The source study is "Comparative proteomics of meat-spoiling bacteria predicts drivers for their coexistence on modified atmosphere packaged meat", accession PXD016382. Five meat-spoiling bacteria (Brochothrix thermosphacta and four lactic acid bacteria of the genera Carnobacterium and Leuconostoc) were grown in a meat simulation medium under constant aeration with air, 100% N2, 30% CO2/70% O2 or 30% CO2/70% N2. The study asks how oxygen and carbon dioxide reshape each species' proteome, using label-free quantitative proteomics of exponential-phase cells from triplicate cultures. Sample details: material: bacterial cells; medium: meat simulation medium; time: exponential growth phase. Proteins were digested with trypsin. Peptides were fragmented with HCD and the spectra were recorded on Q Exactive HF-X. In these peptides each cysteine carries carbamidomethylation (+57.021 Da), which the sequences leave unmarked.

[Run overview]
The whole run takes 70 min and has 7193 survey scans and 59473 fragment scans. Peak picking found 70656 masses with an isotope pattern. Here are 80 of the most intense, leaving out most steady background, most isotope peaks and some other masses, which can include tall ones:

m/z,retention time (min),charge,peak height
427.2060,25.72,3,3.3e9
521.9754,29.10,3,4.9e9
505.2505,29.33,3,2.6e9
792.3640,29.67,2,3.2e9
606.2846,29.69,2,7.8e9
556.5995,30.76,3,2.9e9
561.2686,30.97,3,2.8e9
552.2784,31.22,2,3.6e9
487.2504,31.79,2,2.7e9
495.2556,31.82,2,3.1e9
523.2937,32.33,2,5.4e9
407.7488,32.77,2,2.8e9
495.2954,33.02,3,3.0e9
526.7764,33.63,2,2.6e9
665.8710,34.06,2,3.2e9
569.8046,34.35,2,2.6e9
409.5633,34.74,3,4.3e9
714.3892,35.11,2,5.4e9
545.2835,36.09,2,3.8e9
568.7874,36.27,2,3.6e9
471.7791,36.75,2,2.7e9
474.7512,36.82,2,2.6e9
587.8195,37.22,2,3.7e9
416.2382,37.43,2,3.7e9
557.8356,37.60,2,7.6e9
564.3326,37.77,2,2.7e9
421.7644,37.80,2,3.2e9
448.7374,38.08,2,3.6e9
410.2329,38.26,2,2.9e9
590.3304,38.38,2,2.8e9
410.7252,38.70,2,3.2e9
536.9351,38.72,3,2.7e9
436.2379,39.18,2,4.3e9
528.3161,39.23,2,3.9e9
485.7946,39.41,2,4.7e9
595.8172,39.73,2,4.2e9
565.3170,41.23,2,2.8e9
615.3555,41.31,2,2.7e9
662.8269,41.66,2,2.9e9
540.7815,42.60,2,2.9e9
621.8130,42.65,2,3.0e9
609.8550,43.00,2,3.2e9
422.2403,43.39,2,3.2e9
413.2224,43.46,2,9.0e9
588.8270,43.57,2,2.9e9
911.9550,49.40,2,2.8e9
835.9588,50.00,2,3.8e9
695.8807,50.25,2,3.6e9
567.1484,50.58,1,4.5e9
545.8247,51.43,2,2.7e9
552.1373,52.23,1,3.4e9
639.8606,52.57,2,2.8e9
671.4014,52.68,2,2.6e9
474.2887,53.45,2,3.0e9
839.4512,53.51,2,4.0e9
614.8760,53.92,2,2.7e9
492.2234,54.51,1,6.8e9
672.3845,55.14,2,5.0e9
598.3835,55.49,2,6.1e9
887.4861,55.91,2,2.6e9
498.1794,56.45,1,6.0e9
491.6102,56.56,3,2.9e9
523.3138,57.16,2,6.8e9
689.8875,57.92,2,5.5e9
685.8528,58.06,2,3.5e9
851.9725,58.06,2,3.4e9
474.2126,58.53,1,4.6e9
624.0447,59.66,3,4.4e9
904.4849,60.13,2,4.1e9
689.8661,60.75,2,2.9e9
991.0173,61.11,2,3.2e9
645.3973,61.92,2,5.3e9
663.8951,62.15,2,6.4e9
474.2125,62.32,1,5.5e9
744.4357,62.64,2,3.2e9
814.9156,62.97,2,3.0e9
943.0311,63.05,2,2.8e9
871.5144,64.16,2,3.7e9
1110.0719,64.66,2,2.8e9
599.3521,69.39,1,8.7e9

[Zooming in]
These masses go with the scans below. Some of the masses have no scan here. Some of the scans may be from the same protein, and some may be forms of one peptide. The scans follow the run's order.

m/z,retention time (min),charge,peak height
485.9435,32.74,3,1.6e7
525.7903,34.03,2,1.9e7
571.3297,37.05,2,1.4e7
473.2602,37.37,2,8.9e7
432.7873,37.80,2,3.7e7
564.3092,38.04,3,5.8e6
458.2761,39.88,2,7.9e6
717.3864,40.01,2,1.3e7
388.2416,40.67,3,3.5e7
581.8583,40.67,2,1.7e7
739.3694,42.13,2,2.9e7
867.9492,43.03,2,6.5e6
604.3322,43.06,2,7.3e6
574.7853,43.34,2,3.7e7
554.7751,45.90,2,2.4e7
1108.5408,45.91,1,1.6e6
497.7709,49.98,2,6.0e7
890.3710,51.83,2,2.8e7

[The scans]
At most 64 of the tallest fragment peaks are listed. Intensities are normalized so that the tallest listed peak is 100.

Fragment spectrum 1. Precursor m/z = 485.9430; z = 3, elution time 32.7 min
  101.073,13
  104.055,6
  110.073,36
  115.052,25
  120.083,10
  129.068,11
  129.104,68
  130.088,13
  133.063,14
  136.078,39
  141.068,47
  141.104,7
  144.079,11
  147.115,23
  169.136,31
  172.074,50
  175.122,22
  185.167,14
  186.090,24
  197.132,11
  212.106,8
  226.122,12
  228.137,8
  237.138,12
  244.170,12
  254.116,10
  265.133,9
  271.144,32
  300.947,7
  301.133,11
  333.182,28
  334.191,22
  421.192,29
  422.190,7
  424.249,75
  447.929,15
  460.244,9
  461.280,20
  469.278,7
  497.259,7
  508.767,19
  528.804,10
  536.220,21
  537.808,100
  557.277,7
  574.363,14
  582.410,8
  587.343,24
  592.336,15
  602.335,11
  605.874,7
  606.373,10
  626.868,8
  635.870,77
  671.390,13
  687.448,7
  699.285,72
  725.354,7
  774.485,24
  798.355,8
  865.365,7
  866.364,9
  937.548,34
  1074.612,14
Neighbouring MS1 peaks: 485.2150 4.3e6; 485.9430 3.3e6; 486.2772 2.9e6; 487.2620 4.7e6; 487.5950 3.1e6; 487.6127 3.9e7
Best hit: GGAPVHYSLIKGEK - 99%
Protein: Methionyl-tRNA formyltransferase (fmt, A0A5F0MC97)
Peak identities:
537.808 y(9)²⁺
635.870 y(11)²⁺
424.249 y(11)³⁺
129.104 y(1)-H2O
136.078 Imm-Y
110.073 Imm-H
937.548 y(8)
169.136 int PV-CO
333.182 y(3)
115.052 b(2)
186.090 b(3)
774.485 y(7)
587.343 y(10)²⁺
147.115 y(1)
334.191 int PVH
461.280 y(4)
447.929 y(12)³⁺
574.363 y(5)
1074.612 y(9)
671.390 y(12)²⁺
130.088 y(1)-NH3
101.073 int GA-CO
226.122 int GAP
237.138 int VH
197.132 int PV
301.133 int HY
129.068 int GA
528.804 y(9)-H2O²⁺
265.133 b(4)-H2O
626.868 y(11)-H2O²⁺
687.448 y(6)
469.278 y(8)²⁺
497.259 int PVHY
Probable second peptide in the scan: NGVYDMDR, 2+, precursor 485.21. Ions: b(2) 172.074, y(1) 175.122, b(3) 271.144, y(3) 421.192, y(4) 536.220, y(5) 699.285, y(6) 798.355

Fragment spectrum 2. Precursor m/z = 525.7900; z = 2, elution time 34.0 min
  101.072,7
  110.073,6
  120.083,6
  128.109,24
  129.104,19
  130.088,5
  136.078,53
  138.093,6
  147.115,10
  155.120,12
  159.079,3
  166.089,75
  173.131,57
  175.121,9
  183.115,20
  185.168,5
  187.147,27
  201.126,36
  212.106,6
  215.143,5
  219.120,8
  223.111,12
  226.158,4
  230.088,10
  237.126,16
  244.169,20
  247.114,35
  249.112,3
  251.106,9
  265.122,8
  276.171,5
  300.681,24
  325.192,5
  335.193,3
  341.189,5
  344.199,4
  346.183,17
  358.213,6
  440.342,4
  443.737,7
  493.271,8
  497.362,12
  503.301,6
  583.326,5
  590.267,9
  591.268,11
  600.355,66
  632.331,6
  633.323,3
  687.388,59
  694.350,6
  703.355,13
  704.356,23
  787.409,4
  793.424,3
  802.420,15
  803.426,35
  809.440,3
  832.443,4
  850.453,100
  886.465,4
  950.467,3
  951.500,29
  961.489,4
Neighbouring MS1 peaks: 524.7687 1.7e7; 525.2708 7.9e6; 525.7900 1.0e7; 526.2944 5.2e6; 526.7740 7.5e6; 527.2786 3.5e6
Best hit: VTYSPNITR - 99%
Protein: Methionyl-tRNA formyltransferase (fmt, A0A5F0MC97)
Peak identities:
850.453 y(7)
600.355 y(5)
687.388 y(6)
173.131 a(2)
136.078 Imm-Y
201.126 b(2)
951.500 y(8)
187.147 int IT-CO
300.681 y(5)²⁺
183.115 b(2)-H2O
346.183 b(3)-H2O
237.126 int TY-CO
223.111 int YS-CO
251.106 int YS
175.121 y(1)
265.122 int TY
503.301 y(4)
212.106 int PN
583.326 y(5)-NH3
276.171 y(2)
215.143 int IT
325.192 int PNI
344.199 y(6)²⁺
832.443 y(7)-H2O
335.193 y(6)-H2O²⁺

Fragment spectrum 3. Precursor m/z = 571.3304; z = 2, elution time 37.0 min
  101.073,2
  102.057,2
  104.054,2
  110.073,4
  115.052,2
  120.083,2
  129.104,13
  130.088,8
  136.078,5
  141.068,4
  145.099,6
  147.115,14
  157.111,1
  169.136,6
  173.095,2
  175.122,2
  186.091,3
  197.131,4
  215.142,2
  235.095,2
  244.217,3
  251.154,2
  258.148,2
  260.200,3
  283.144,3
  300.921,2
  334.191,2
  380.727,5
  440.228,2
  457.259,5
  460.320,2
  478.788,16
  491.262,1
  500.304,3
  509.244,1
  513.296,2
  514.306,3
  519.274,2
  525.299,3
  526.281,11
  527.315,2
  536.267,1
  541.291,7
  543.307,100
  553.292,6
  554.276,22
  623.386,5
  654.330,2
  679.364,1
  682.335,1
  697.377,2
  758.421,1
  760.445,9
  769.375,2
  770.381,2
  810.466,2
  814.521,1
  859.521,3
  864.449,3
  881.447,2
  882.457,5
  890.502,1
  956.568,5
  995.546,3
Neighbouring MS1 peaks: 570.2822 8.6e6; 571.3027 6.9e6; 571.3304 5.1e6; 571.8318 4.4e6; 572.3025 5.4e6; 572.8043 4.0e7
Compared with scan 1, the neutral mass is about 314.16 Da lighter. Recurring here: that scan's b(2), b(3) and y(1). Moved by the same mass, divided by the ion's charge: that scan's y(5) to 260.200 (y(2) here), y(7) to 460.320 (y(4) here), y(8) to 623.386 (y(5) here), y(9) to 760.445 (y(6) here), y(9)²⁺ to 380.727 (y(6)²⁺ here).
Best hit: GGAPVHYSLIK - 99%
Protein: Methionyl-tRNA formyltransferase (fmt, A0A5F0MC97)
Peak identities:
478.788 y(8)²⁺
147.115 y(1)
129.104 y(1)-H2O
760.445 y(6)
130.088 y(1)-NH3
380.727 y(6)²⁺
956.568 y(8)
882.457 b(9)
136.078 Imm-Y
623.386 y(5)
110.073 Imm-H
260.200 y(2)
514.306 y(9)²⁺
864.449 b(9)-H2O
186.091 b(3)
859.521 y(7)
995.546 b(10)
283.144 b(4)
460.320 y(4)
697.377 int PVHYSL
519.274 b(6)
769.375 b(8)
334.191 int PVH
115.052 b(2)
682.335 b(7)

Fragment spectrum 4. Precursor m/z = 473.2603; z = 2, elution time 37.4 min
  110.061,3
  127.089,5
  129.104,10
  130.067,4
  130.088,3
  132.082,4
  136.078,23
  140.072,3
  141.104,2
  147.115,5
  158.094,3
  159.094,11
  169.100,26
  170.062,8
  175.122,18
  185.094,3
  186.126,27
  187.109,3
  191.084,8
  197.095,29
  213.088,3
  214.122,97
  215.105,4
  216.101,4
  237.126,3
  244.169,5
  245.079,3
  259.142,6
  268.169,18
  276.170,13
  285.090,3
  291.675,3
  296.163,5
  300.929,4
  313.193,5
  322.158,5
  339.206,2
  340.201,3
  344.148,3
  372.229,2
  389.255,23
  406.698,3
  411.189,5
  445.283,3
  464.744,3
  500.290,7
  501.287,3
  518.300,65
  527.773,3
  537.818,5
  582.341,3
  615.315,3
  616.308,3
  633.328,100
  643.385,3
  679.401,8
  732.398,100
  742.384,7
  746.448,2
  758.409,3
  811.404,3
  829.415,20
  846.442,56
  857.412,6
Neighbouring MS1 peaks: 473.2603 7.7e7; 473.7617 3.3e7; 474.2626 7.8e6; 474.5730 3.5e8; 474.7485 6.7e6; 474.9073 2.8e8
Best hit: VNVDELTR - 99%
Protein: Glyoxalase/bleomycin resistance/extradiol dioxygenase family protein (CKN69_04960, A0A2R8A3W9)
Peak identities:
732.398 y(6)
633.328 y(5)
214.122 b(2)
518.300 y(4)
846.442 y(7)
197.095 b(2)-NH3
186.126 a(2)
389.255 y(3)
829.415 y(7)-NH3
175.122 y(1)
276.170 y(2)
500.290 y(4)-H2O
259.142 y(2)-NH3
296.163 b(3)-NH3
411.189 b(4)-NH3
313.193 b(3)
215.105 int VD
245.079 int DE
344.148 int VDE
464.744 prec-NH3²⁺
615.315 y(5)-H2O
158.094 y(1)-NH3
187.109 int VD-CO
372.229 y(3)-NH3

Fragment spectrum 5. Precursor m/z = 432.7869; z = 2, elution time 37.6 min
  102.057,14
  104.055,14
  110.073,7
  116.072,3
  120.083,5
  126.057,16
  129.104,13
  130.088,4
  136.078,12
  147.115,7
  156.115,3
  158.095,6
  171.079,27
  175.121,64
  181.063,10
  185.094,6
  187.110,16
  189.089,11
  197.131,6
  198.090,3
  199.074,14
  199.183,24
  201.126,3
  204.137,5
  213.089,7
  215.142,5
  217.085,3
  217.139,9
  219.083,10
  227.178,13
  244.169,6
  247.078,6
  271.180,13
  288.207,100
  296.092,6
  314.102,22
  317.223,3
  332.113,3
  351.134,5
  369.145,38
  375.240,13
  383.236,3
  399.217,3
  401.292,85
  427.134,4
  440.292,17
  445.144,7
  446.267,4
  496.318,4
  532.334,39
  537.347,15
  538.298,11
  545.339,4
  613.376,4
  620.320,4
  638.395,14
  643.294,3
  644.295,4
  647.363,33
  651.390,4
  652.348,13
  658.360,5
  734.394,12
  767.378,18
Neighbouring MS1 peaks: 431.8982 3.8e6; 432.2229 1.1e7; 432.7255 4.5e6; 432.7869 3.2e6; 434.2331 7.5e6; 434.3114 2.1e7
Best hit: ILTPPPVK - 90%
Protein: Methionyl-tRNA formyltransferase (fmt, A0A5F0MC97)
Peak identities:
199.183 a(2)
440.292 y(4)
537.347 y(5)
638.395 y(6)
227.178 b(2)
129.104 y(1)-H2O
147.115 y(1)
130.088 y(1)-NH3
Probable second peptide in the scan: ESDMILR, 2+, precursor 432.22. Ions: y(1) 175.121, b(2) 217.085, y(2) 288.207, b(3) 332.113, y(3) 401.292, y(4) 532.334, y(5) 647.363, y(6) 734.394

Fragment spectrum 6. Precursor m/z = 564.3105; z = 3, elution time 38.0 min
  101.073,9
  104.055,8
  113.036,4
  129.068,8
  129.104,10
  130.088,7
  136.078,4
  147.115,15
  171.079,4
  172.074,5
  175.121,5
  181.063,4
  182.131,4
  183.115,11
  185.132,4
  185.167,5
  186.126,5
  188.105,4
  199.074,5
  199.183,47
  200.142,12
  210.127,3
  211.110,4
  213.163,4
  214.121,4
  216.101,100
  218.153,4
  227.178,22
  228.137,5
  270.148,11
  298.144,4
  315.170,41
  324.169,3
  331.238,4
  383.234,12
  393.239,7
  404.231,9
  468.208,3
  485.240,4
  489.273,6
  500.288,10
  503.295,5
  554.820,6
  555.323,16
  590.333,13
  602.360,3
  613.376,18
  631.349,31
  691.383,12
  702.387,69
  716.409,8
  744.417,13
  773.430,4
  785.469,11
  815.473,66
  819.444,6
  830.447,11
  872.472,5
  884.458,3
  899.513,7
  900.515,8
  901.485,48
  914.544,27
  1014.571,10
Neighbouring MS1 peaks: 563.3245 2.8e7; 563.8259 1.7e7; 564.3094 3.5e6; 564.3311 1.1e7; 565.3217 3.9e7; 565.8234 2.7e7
Best hit: TRLEIMQQTSVTQR - 90%
Protein: Glyoxalase/bleomycin resistance/extradiol dioxygenase family protein (CKN69_04960, A0A2R8A3W9)
Peak identities:
613.376 b(5)
590.333 y(5)
744.417 b(6)
691.383 y(6)
500.288 b(4)
101.073 Imm-Q
404.231 y(3)
104.055 Imm-M
819.444 y(7)
503.295 y(4)
872.472 b(7)
175.121 y(1)
186.126 b(3)²⁺

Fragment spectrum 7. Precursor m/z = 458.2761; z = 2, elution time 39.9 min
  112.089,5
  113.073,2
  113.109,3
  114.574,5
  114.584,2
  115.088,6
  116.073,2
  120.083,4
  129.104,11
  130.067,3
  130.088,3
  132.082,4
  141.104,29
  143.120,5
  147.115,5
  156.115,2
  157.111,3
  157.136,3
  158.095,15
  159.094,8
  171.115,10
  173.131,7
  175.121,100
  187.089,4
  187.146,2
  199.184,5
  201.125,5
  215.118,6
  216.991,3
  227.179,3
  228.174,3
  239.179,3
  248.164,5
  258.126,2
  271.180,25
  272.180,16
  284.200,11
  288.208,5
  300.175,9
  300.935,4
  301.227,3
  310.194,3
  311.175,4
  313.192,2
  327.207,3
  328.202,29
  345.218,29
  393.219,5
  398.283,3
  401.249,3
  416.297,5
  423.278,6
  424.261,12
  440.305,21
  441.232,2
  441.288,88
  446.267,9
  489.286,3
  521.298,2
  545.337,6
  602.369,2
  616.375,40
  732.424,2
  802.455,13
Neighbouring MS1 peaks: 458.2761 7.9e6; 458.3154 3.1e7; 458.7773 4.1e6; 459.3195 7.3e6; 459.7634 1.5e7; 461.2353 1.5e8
Best hit: IWAVTPTK - 99%
Protein: Methionyl-tRNA formyltransferase (fmt, A0A5F0MC97)
Peak identities:
616.375 y(6)
345.218 y(3)
272.180 a(2)
802.455 y(7)
129.104 y(1)-H2O
446.267 y(4)
300.175 b(2)
159.094 Imm-W
545.337 y(5)
248.164 y(2)
147.115 y(1)
393.219 y(7)-NH3²⁺
130.088 y(1)-NH3
327.207 y(3)-H2O

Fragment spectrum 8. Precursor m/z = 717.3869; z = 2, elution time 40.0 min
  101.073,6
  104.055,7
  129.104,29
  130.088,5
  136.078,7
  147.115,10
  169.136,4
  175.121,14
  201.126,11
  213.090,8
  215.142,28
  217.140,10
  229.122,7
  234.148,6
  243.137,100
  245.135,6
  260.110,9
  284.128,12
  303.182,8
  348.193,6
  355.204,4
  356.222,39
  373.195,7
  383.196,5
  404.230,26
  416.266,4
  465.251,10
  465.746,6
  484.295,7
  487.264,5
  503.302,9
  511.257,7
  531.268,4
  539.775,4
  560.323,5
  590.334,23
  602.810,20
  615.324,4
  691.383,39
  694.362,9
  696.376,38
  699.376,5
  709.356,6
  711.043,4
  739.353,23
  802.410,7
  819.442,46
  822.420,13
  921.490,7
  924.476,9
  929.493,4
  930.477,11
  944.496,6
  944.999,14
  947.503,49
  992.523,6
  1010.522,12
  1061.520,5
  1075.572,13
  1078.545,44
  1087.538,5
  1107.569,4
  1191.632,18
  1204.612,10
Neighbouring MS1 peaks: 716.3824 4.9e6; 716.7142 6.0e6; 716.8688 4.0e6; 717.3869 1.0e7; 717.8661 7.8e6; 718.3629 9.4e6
Compared with scan 6, this peptide measures about 257.15 Da lighter. The peaks in common include that scan's y(1), y(3), y(4), y(5), y(6) and y(7). Moved by the same mass: scan 6's b(4) to 243.137 (b(2) here), b(5) to 356.222 (b(3) here), b(6) to 487.264 (b(4) here), b(7) to 615.324 (b(5) here).
Best hit: LEIMQQTSVTQR - 99%
Protein: Glyoxalase/bleomycin resistance/extradiol dioxygenase family protein (CKN69_04960, A0A2R8A3W9)
Peak identities:
243.137 b(2)
947.503 y(8)
819.442 y(7)
1078.545 y(9)
356.222 b(3)
691.383 y(6)
215.142 a(2)
404.230 y(3)
590.334 y(5)
1191.632 y(10)
175.121 y(1)
930.477 y(8)-NH3
201.126 int VT
465.251 y(8)-H2O²⁺
217.140 int IM-CO
260.110 int MQ
503.302 y(4)
303.182 y(2)
373.195 int IMQ
104.055 Imm-M
802.410 y(7)-NH3
101.073 Imm-Q
245.135 int IM
465.746 y(8)-NH3²⁺
1061.520 y(9)-NH3
487.264 b(4)
539.775 y(9)²⁺
531.268 y(9)-NH3²⁺
929.493 y(8)-H2O
615.324 b(5)
Probable second peptide in the scan: RDVLPDPMYNSK, 2+, precursor 717.87. Ions: y(1) 147.115, y(2) 234.148, y(3) 348.193, b(4) 484.295, y(4) 511.257, b(6) 696.376, y(6) 739.353, b(8) 924.476, b(9) 1087.538

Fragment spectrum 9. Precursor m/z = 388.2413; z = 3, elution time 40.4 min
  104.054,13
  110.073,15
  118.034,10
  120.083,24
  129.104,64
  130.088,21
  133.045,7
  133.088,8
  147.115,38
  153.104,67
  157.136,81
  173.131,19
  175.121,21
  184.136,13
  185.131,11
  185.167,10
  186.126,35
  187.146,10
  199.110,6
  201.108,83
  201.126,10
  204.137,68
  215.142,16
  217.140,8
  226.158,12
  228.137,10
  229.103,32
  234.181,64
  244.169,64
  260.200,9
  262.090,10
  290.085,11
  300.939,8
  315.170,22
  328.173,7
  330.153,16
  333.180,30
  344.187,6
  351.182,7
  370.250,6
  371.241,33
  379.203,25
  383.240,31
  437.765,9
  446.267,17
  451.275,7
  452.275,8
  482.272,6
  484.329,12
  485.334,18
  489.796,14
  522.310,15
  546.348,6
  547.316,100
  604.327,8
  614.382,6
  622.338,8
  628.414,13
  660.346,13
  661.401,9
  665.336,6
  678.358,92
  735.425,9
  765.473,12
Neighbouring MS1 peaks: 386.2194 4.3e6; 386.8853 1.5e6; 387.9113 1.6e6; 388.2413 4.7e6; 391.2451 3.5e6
Best hit: AINVHASLLPK - 99%
Protein: Methionyl-tRNA formyltransferase (fmt, A0A5F0MC97)
Peak identities:
157.136 a(2)
244.169 y(2)
129.104 y(1)-H2O
147.115 y(1)
383.240 y(7)²⁺
130.088 y(1)-NH3
110.073 Imm-H
489.796 y(9)²⁺
628.414 y(6)
765.473 y(7)
226.158 y(2)-H2O
185.131 b(2)
451.275 b(9)-H2O²⁺
351.182 int NVH

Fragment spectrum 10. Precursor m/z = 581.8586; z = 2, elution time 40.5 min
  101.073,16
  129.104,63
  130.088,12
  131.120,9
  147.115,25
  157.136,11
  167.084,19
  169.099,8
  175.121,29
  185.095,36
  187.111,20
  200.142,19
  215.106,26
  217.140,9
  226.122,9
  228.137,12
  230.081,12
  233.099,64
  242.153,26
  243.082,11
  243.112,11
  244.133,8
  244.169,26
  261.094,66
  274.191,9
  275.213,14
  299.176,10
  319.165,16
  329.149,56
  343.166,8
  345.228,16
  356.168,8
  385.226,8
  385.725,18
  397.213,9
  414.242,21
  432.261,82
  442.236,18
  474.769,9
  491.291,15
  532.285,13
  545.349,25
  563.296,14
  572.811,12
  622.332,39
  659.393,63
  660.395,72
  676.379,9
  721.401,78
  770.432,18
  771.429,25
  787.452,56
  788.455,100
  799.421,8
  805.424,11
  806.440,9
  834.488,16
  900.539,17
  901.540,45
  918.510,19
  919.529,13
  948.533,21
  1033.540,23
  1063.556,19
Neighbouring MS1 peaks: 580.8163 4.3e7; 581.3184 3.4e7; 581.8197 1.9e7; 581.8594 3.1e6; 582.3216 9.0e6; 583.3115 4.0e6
Best hit: AINVHASLLPK - 90%
Protein: Methionyl-tRNA formyltransferase (fmt, A0A5F0MC97)
Peak identities:
788.455 b(8)-H2O
129.104 y(1)-H2O
901.540 b(9)-H2O
244.169 y(2)
147.115 y(1)
919.529 b(9)
130.088 y(1)-NH3
157.136 a(2)
299.176 b(3)
806.440 b(8)

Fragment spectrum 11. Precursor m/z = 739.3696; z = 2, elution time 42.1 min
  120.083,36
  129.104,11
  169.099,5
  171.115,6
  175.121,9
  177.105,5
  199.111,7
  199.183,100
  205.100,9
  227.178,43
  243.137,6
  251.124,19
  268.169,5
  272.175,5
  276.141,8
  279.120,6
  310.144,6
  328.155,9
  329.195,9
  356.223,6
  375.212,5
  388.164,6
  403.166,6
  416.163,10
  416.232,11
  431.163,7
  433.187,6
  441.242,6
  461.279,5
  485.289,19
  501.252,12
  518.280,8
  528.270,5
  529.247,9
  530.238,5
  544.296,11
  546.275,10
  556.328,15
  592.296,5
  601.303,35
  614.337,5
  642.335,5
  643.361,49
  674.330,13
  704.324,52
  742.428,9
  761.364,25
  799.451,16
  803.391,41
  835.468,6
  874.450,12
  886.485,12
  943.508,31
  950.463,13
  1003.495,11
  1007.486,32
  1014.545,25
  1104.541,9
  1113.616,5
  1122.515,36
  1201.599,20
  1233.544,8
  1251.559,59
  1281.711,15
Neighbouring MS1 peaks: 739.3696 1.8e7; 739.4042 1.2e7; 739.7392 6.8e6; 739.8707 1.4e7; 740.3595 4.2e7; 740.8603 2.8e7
Best hit: LIEDGFVCQSGPR - 99%
Protein: Glyoxalase/bleomycin resistance/extradiol dioxygenase family protein (CKN69_04960, A0A2R8A3W9)
Peak identities:
199.183 a(2)
1251.559 y(11)
704.324 y(6)
227.178 b(2)
803.391 y(7)
1122.515 y(10)
120.083 Imm-F
1007.486 y(9)
950.463 y(8)
544.296 y(5)
416.232 y(4)
329.195 y(3)
175.121 y(1)
1233.544 y(11)-H2O
356.223 b(3)
243.137 int IE
528.270 b(5)
272.175 y(2)
Probable second peptide in the scan: FGGGNILM(+15.99)KPAVAGSGVSAGGPVR, 3+, precursor 739.07. Ions: b(2) 205.100, b(5) 433.187, y(5) 485.289, b(6) 546.275, y(6) 556.328, y(7) 643.361, y(8) 742.428, y(9) 799.451, y(10) 886.485, y(11) 943.508, y(12) 1014.545, y(13) 1113.616, y(15) 1281.711

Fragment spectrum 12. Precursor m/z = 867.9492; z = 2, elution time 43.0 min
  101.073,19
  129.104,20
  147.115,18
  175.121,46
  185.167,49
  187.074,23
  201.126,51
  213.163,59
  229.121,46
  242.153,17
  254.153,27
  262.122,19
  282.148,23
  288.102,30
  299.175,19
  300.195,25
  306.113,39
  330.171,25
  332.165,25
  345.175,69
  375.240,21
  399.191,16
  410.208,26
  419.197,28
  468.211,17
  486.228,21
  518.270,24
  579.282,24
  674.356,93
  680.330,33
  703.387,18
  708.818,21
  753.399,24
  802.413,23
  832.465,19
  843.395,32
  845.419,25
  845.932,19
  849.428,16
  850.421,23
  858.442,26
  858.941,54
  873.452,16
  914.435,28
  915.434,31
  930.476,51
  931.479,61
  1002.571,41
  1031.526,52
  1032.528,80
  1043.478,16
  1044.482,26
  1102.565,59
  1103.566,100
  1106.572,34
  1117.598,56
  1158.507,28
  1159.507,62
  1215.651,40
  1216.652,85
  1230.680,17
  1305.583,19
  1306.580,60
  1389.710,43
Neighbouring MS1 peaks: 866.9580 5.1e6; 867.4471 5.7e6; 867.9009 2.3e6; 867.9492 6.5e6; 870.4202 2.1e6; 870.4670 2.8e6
Best hit: GMRPWPGAYTTLGGNR picked at isotope +1 - 30%
Protein: Methionyl-tRNA formyltransferase (fmt, A0A5F0MC97), if the peptide is right
Peak identities:
345.175 b(3)
858.941 prec-H2O²⁺+i
175.121 y(1)
1389.710 y(13)
1106.572 y(11)
858.442 prec-H2O²⁺

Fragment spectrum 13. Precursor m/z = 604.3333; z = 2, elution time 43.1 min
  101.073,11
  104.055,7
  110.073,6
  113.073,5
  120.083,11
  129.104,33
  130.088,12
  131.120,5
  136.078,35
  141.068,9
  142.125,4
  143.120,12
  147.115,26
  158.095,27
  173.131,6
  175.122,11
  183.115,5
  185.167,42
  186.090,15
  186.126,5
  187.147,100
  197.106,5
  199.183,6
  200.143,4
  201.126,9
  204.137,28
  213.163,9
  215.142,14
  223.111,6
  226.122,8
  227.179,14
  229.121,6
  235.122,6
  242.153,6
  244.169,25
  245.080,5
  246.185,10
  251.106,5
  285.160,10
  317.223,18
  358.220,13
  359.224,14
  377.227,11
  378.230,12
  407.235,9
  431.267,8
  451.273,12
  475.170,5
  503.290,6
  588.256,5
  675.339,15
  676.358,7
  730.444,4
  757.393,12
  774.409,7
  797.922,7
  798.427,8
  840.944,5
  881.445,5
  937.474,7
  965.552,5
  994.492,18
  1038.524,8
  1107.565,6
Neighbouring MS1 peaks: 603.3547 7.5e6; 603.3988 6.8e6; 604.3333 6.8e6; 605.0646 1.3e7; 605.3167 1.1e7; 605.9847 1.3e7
Best hit: GRLSVEDYLR - 90%
Protein: Methionyl-tRNA formyltransferase (fmt, A0A5F0MC97)
Peak identities:
136.078 Imm-Y
158.095 y(1)-NH3
757.393 b(7)
451.273 y(3)
175.122 y(1)
197.106 b(2)-NH3
881.445 y(7)

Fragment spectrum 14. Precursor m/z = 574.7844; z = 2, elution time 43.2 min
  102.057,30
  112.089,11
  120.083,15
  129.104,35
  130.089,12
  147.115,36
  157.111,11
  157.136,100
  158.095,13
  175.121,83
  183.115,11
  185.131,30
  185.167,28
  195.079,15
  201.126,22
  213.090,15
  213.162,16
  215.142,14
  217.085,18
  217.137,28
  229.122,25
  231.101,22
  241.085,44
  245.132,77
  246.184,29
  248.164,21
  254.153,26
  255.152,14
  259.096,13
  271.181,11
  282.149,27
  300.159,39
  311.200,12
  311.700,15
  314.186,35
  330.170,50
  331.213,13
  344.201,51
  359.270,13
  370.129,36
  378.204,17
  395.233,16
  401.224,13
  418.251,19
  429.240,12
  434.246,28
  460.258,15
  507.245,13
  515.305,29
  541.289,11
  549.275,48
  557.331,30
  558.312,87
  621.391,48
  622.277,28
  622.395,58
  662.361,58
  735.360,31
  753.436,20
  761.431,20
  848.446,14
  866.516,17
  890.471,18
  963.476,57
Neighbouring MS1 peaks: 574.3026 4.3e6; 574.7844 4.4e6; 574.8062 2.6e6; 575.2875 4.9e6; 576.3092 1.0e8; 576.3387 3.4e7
Best hit: EEEVIDWTK - 99%
Protein: Methionyl-tRNA formyltransferase (fmt, A0A5F0MC97)
Peak identities:
662.361 y(5)
549.275 y(4)
241.085 b(2)-H2O
147.115 y(1)
370.129 b(3)-H2O
129.104 y(1)-H2O
102.057 a(1)
434.246 y(3)
231.101 a(2)
248.164 y(2)
761.431 y(6)
890.471 y(7)
259.096 b(2)
130.089 y(1)-NH3

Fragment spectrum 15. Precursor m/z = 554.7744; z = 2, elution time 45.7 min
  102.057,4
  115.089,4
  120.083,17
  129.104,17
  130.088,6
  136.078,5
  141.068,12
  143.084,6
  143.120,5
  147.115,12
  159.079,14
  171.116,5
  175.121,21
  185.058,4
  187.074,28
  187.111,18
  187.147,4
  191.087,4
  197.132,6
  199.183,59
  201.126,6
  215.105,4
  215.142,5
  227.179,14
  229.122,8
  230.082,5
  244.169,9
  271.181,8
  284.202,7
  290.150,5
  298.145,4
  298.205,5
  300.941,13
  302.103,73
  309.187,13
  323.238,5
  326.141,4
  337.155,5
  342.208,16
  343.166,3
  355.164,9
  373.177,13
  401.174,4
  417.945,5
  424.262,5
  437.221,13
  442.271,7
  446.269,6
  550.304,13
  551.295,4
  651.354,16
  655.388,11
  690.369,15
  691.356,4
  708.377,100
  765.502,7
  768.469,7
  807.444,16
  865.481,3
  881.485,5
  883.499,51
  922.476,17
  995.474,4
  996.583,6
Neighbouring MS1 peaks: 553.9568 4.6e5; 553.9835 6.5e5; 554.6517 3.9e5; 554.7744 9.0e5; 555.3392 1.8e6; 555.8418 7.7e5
Best hit: ADDVGTLFDR - 99%
Protein: Methionyl-tRNA formyltransferase (fmt, A0A5F0MC97)
Peak identities:
708.377 y(6)
302.103 b(3)
187.074 b(2)
175.121 y(1)
187.111 int DV-CO
922.476 y(8)
120.083 Imm-F
651.354 y(5)
807.444 y(7)
690.369 y(6)-H2O
159.079 a(2)
373.177 a(4)
550.304 y(4)
437.221 y(3)
197.132 int TL-H2O
215.142 int TL
290.150 y(2)
215.105 int DV
401.174 b(4)
187.147 int TL-CO
691.356 y(6)-NH3
Probable second peptide in the scan: LIDIVNPTPK, 2+, precursor 555.34. Ions: y(1) 147.115, b(2) 227.179, y(2) 244.169, b(3) 342.208, y(4) 442.271, y(6) 655.388, y(7) 768.469, y(8) 883.499, y(9) 996.583

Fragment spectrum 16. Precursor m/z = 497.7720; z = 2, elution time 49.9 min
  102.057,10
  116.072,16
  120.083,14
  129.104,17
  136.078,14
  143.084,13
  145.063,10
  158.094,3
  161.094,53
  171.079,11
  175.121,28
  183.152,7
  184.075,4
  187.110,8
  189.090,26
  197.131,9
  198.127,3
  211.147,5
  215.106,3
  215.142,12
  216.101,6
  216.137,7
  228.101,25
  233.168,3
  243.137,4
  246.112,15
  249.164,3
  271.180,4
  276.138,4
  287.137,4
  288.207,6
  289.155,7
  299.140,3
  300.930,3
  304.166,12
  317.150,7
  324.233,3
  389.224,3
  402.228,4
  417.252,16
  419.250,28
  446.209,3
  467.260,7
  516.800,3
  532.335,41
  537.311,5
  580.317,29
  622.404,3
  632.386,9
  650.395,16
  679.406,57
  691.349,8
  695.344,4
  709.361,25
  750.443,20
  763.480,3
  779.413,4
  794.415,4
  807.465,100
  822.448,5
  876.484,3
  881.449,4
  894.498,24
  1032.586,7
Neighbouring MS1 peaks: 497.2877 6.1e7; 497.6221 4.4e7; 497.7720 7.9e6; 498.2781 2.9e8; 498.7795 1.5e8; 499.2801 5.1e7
Best hit: LSVEDYLR - 85% or LSVDEYLR - 5%
Two adjacent residues could be the other way round.
Protein: Methionyl-tRNA formyltransferase (fmt, A0A5F0MC97)
Peak identities for the first candidate:
175.121 y(1)
136.078 Imm-Y
102.057 Imm-E
288.207 y(2)
794.415 y(6)
695.344 y(5)
881.449 y(7)
271.180 y(2)-NH3
158.094 y(1)-NH3
Probable second peptide in the scan: TSGAFIMLR, 2+, precursor 498.27. Ions: b(2) 189.090, b(3) 246.112, b(4) 317.150, y(3) 419.250, y(4) 532.335, y(5) 679.406, y(6) 750.443, y(7) 807.465, y(8) 894.498

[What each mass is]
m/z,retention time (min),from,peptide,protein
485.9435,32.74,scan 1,GGAPVHYSLIKGEK,fmt
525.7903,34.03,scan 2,VTYSPNITR,fmt
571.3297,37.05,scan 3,GGAPVHYSLIK,fmt
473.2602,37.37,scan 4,VNVDELTR,Glyoxalase/bleomycin resistance/extradiol dioxygenase family protein (A0A2R8A3W9)
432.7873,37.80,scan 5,ILTPPPVK,fmt
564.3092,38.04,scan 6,TRLEIMQQTSVTQR,Glyoxalase/bleomycin resistance/extradiol dioxygenase family protein (A0A2R8A3W9)
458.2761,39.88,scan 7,IWAVTPTK,fmt
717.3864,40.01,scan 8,LEIMQQTSVTQR,Glyoxalase/bleomycin resistance/extradiol dioxygenase family protein (A0A2R8A3W9)
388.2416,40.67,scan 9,AINVHASLLPK,fmt
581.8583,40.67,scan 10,AINVHASLLPK,fmt
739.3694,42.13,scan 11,LIEDGFVCQSGPR,Glyoxalase/bleomycin resistance/extradiol dioxygenase family protein (A0A2R8A3W9)
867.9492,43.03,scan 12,GMRPWPGAYTTLGGNR picked at isotope +1 (only a guess),"fmt, if the peptide is right"
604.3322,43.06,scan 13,GRLSVEDYLR,fmt
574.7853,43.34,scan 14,EEEVIDWTK,fmt
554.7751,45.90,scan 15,ADDVGTLFDR,fmt
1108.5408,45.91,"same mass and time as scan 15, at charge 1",ADDVGTLFDR,fmt
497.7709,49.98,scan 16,LSVEDYLR,fmt
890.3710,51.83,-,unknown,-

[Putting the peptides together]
- Scans 1, 2, 3, 5, 7, 9, 10, 13, 14, 15 and 16: 10 peptides of Methionyl-tRNA formyltransferase (fmt, A0A5F0MC97). These scans cover residues 43-50, 104-114, 117-130, 159-168, 199-216, 245-252 and 291-300 of its 316 residues. Scan 12 may belong here too.
- Scans 4, 6, 8 and 11: 4 peptides of Glyoxalase/bleomycin resistance/extradiol dioxygenase family protein (CKN69_04960, A0A2R8A3W9). These scans cover residues 50-63, 82-89 and 91-103 of its 126 residues.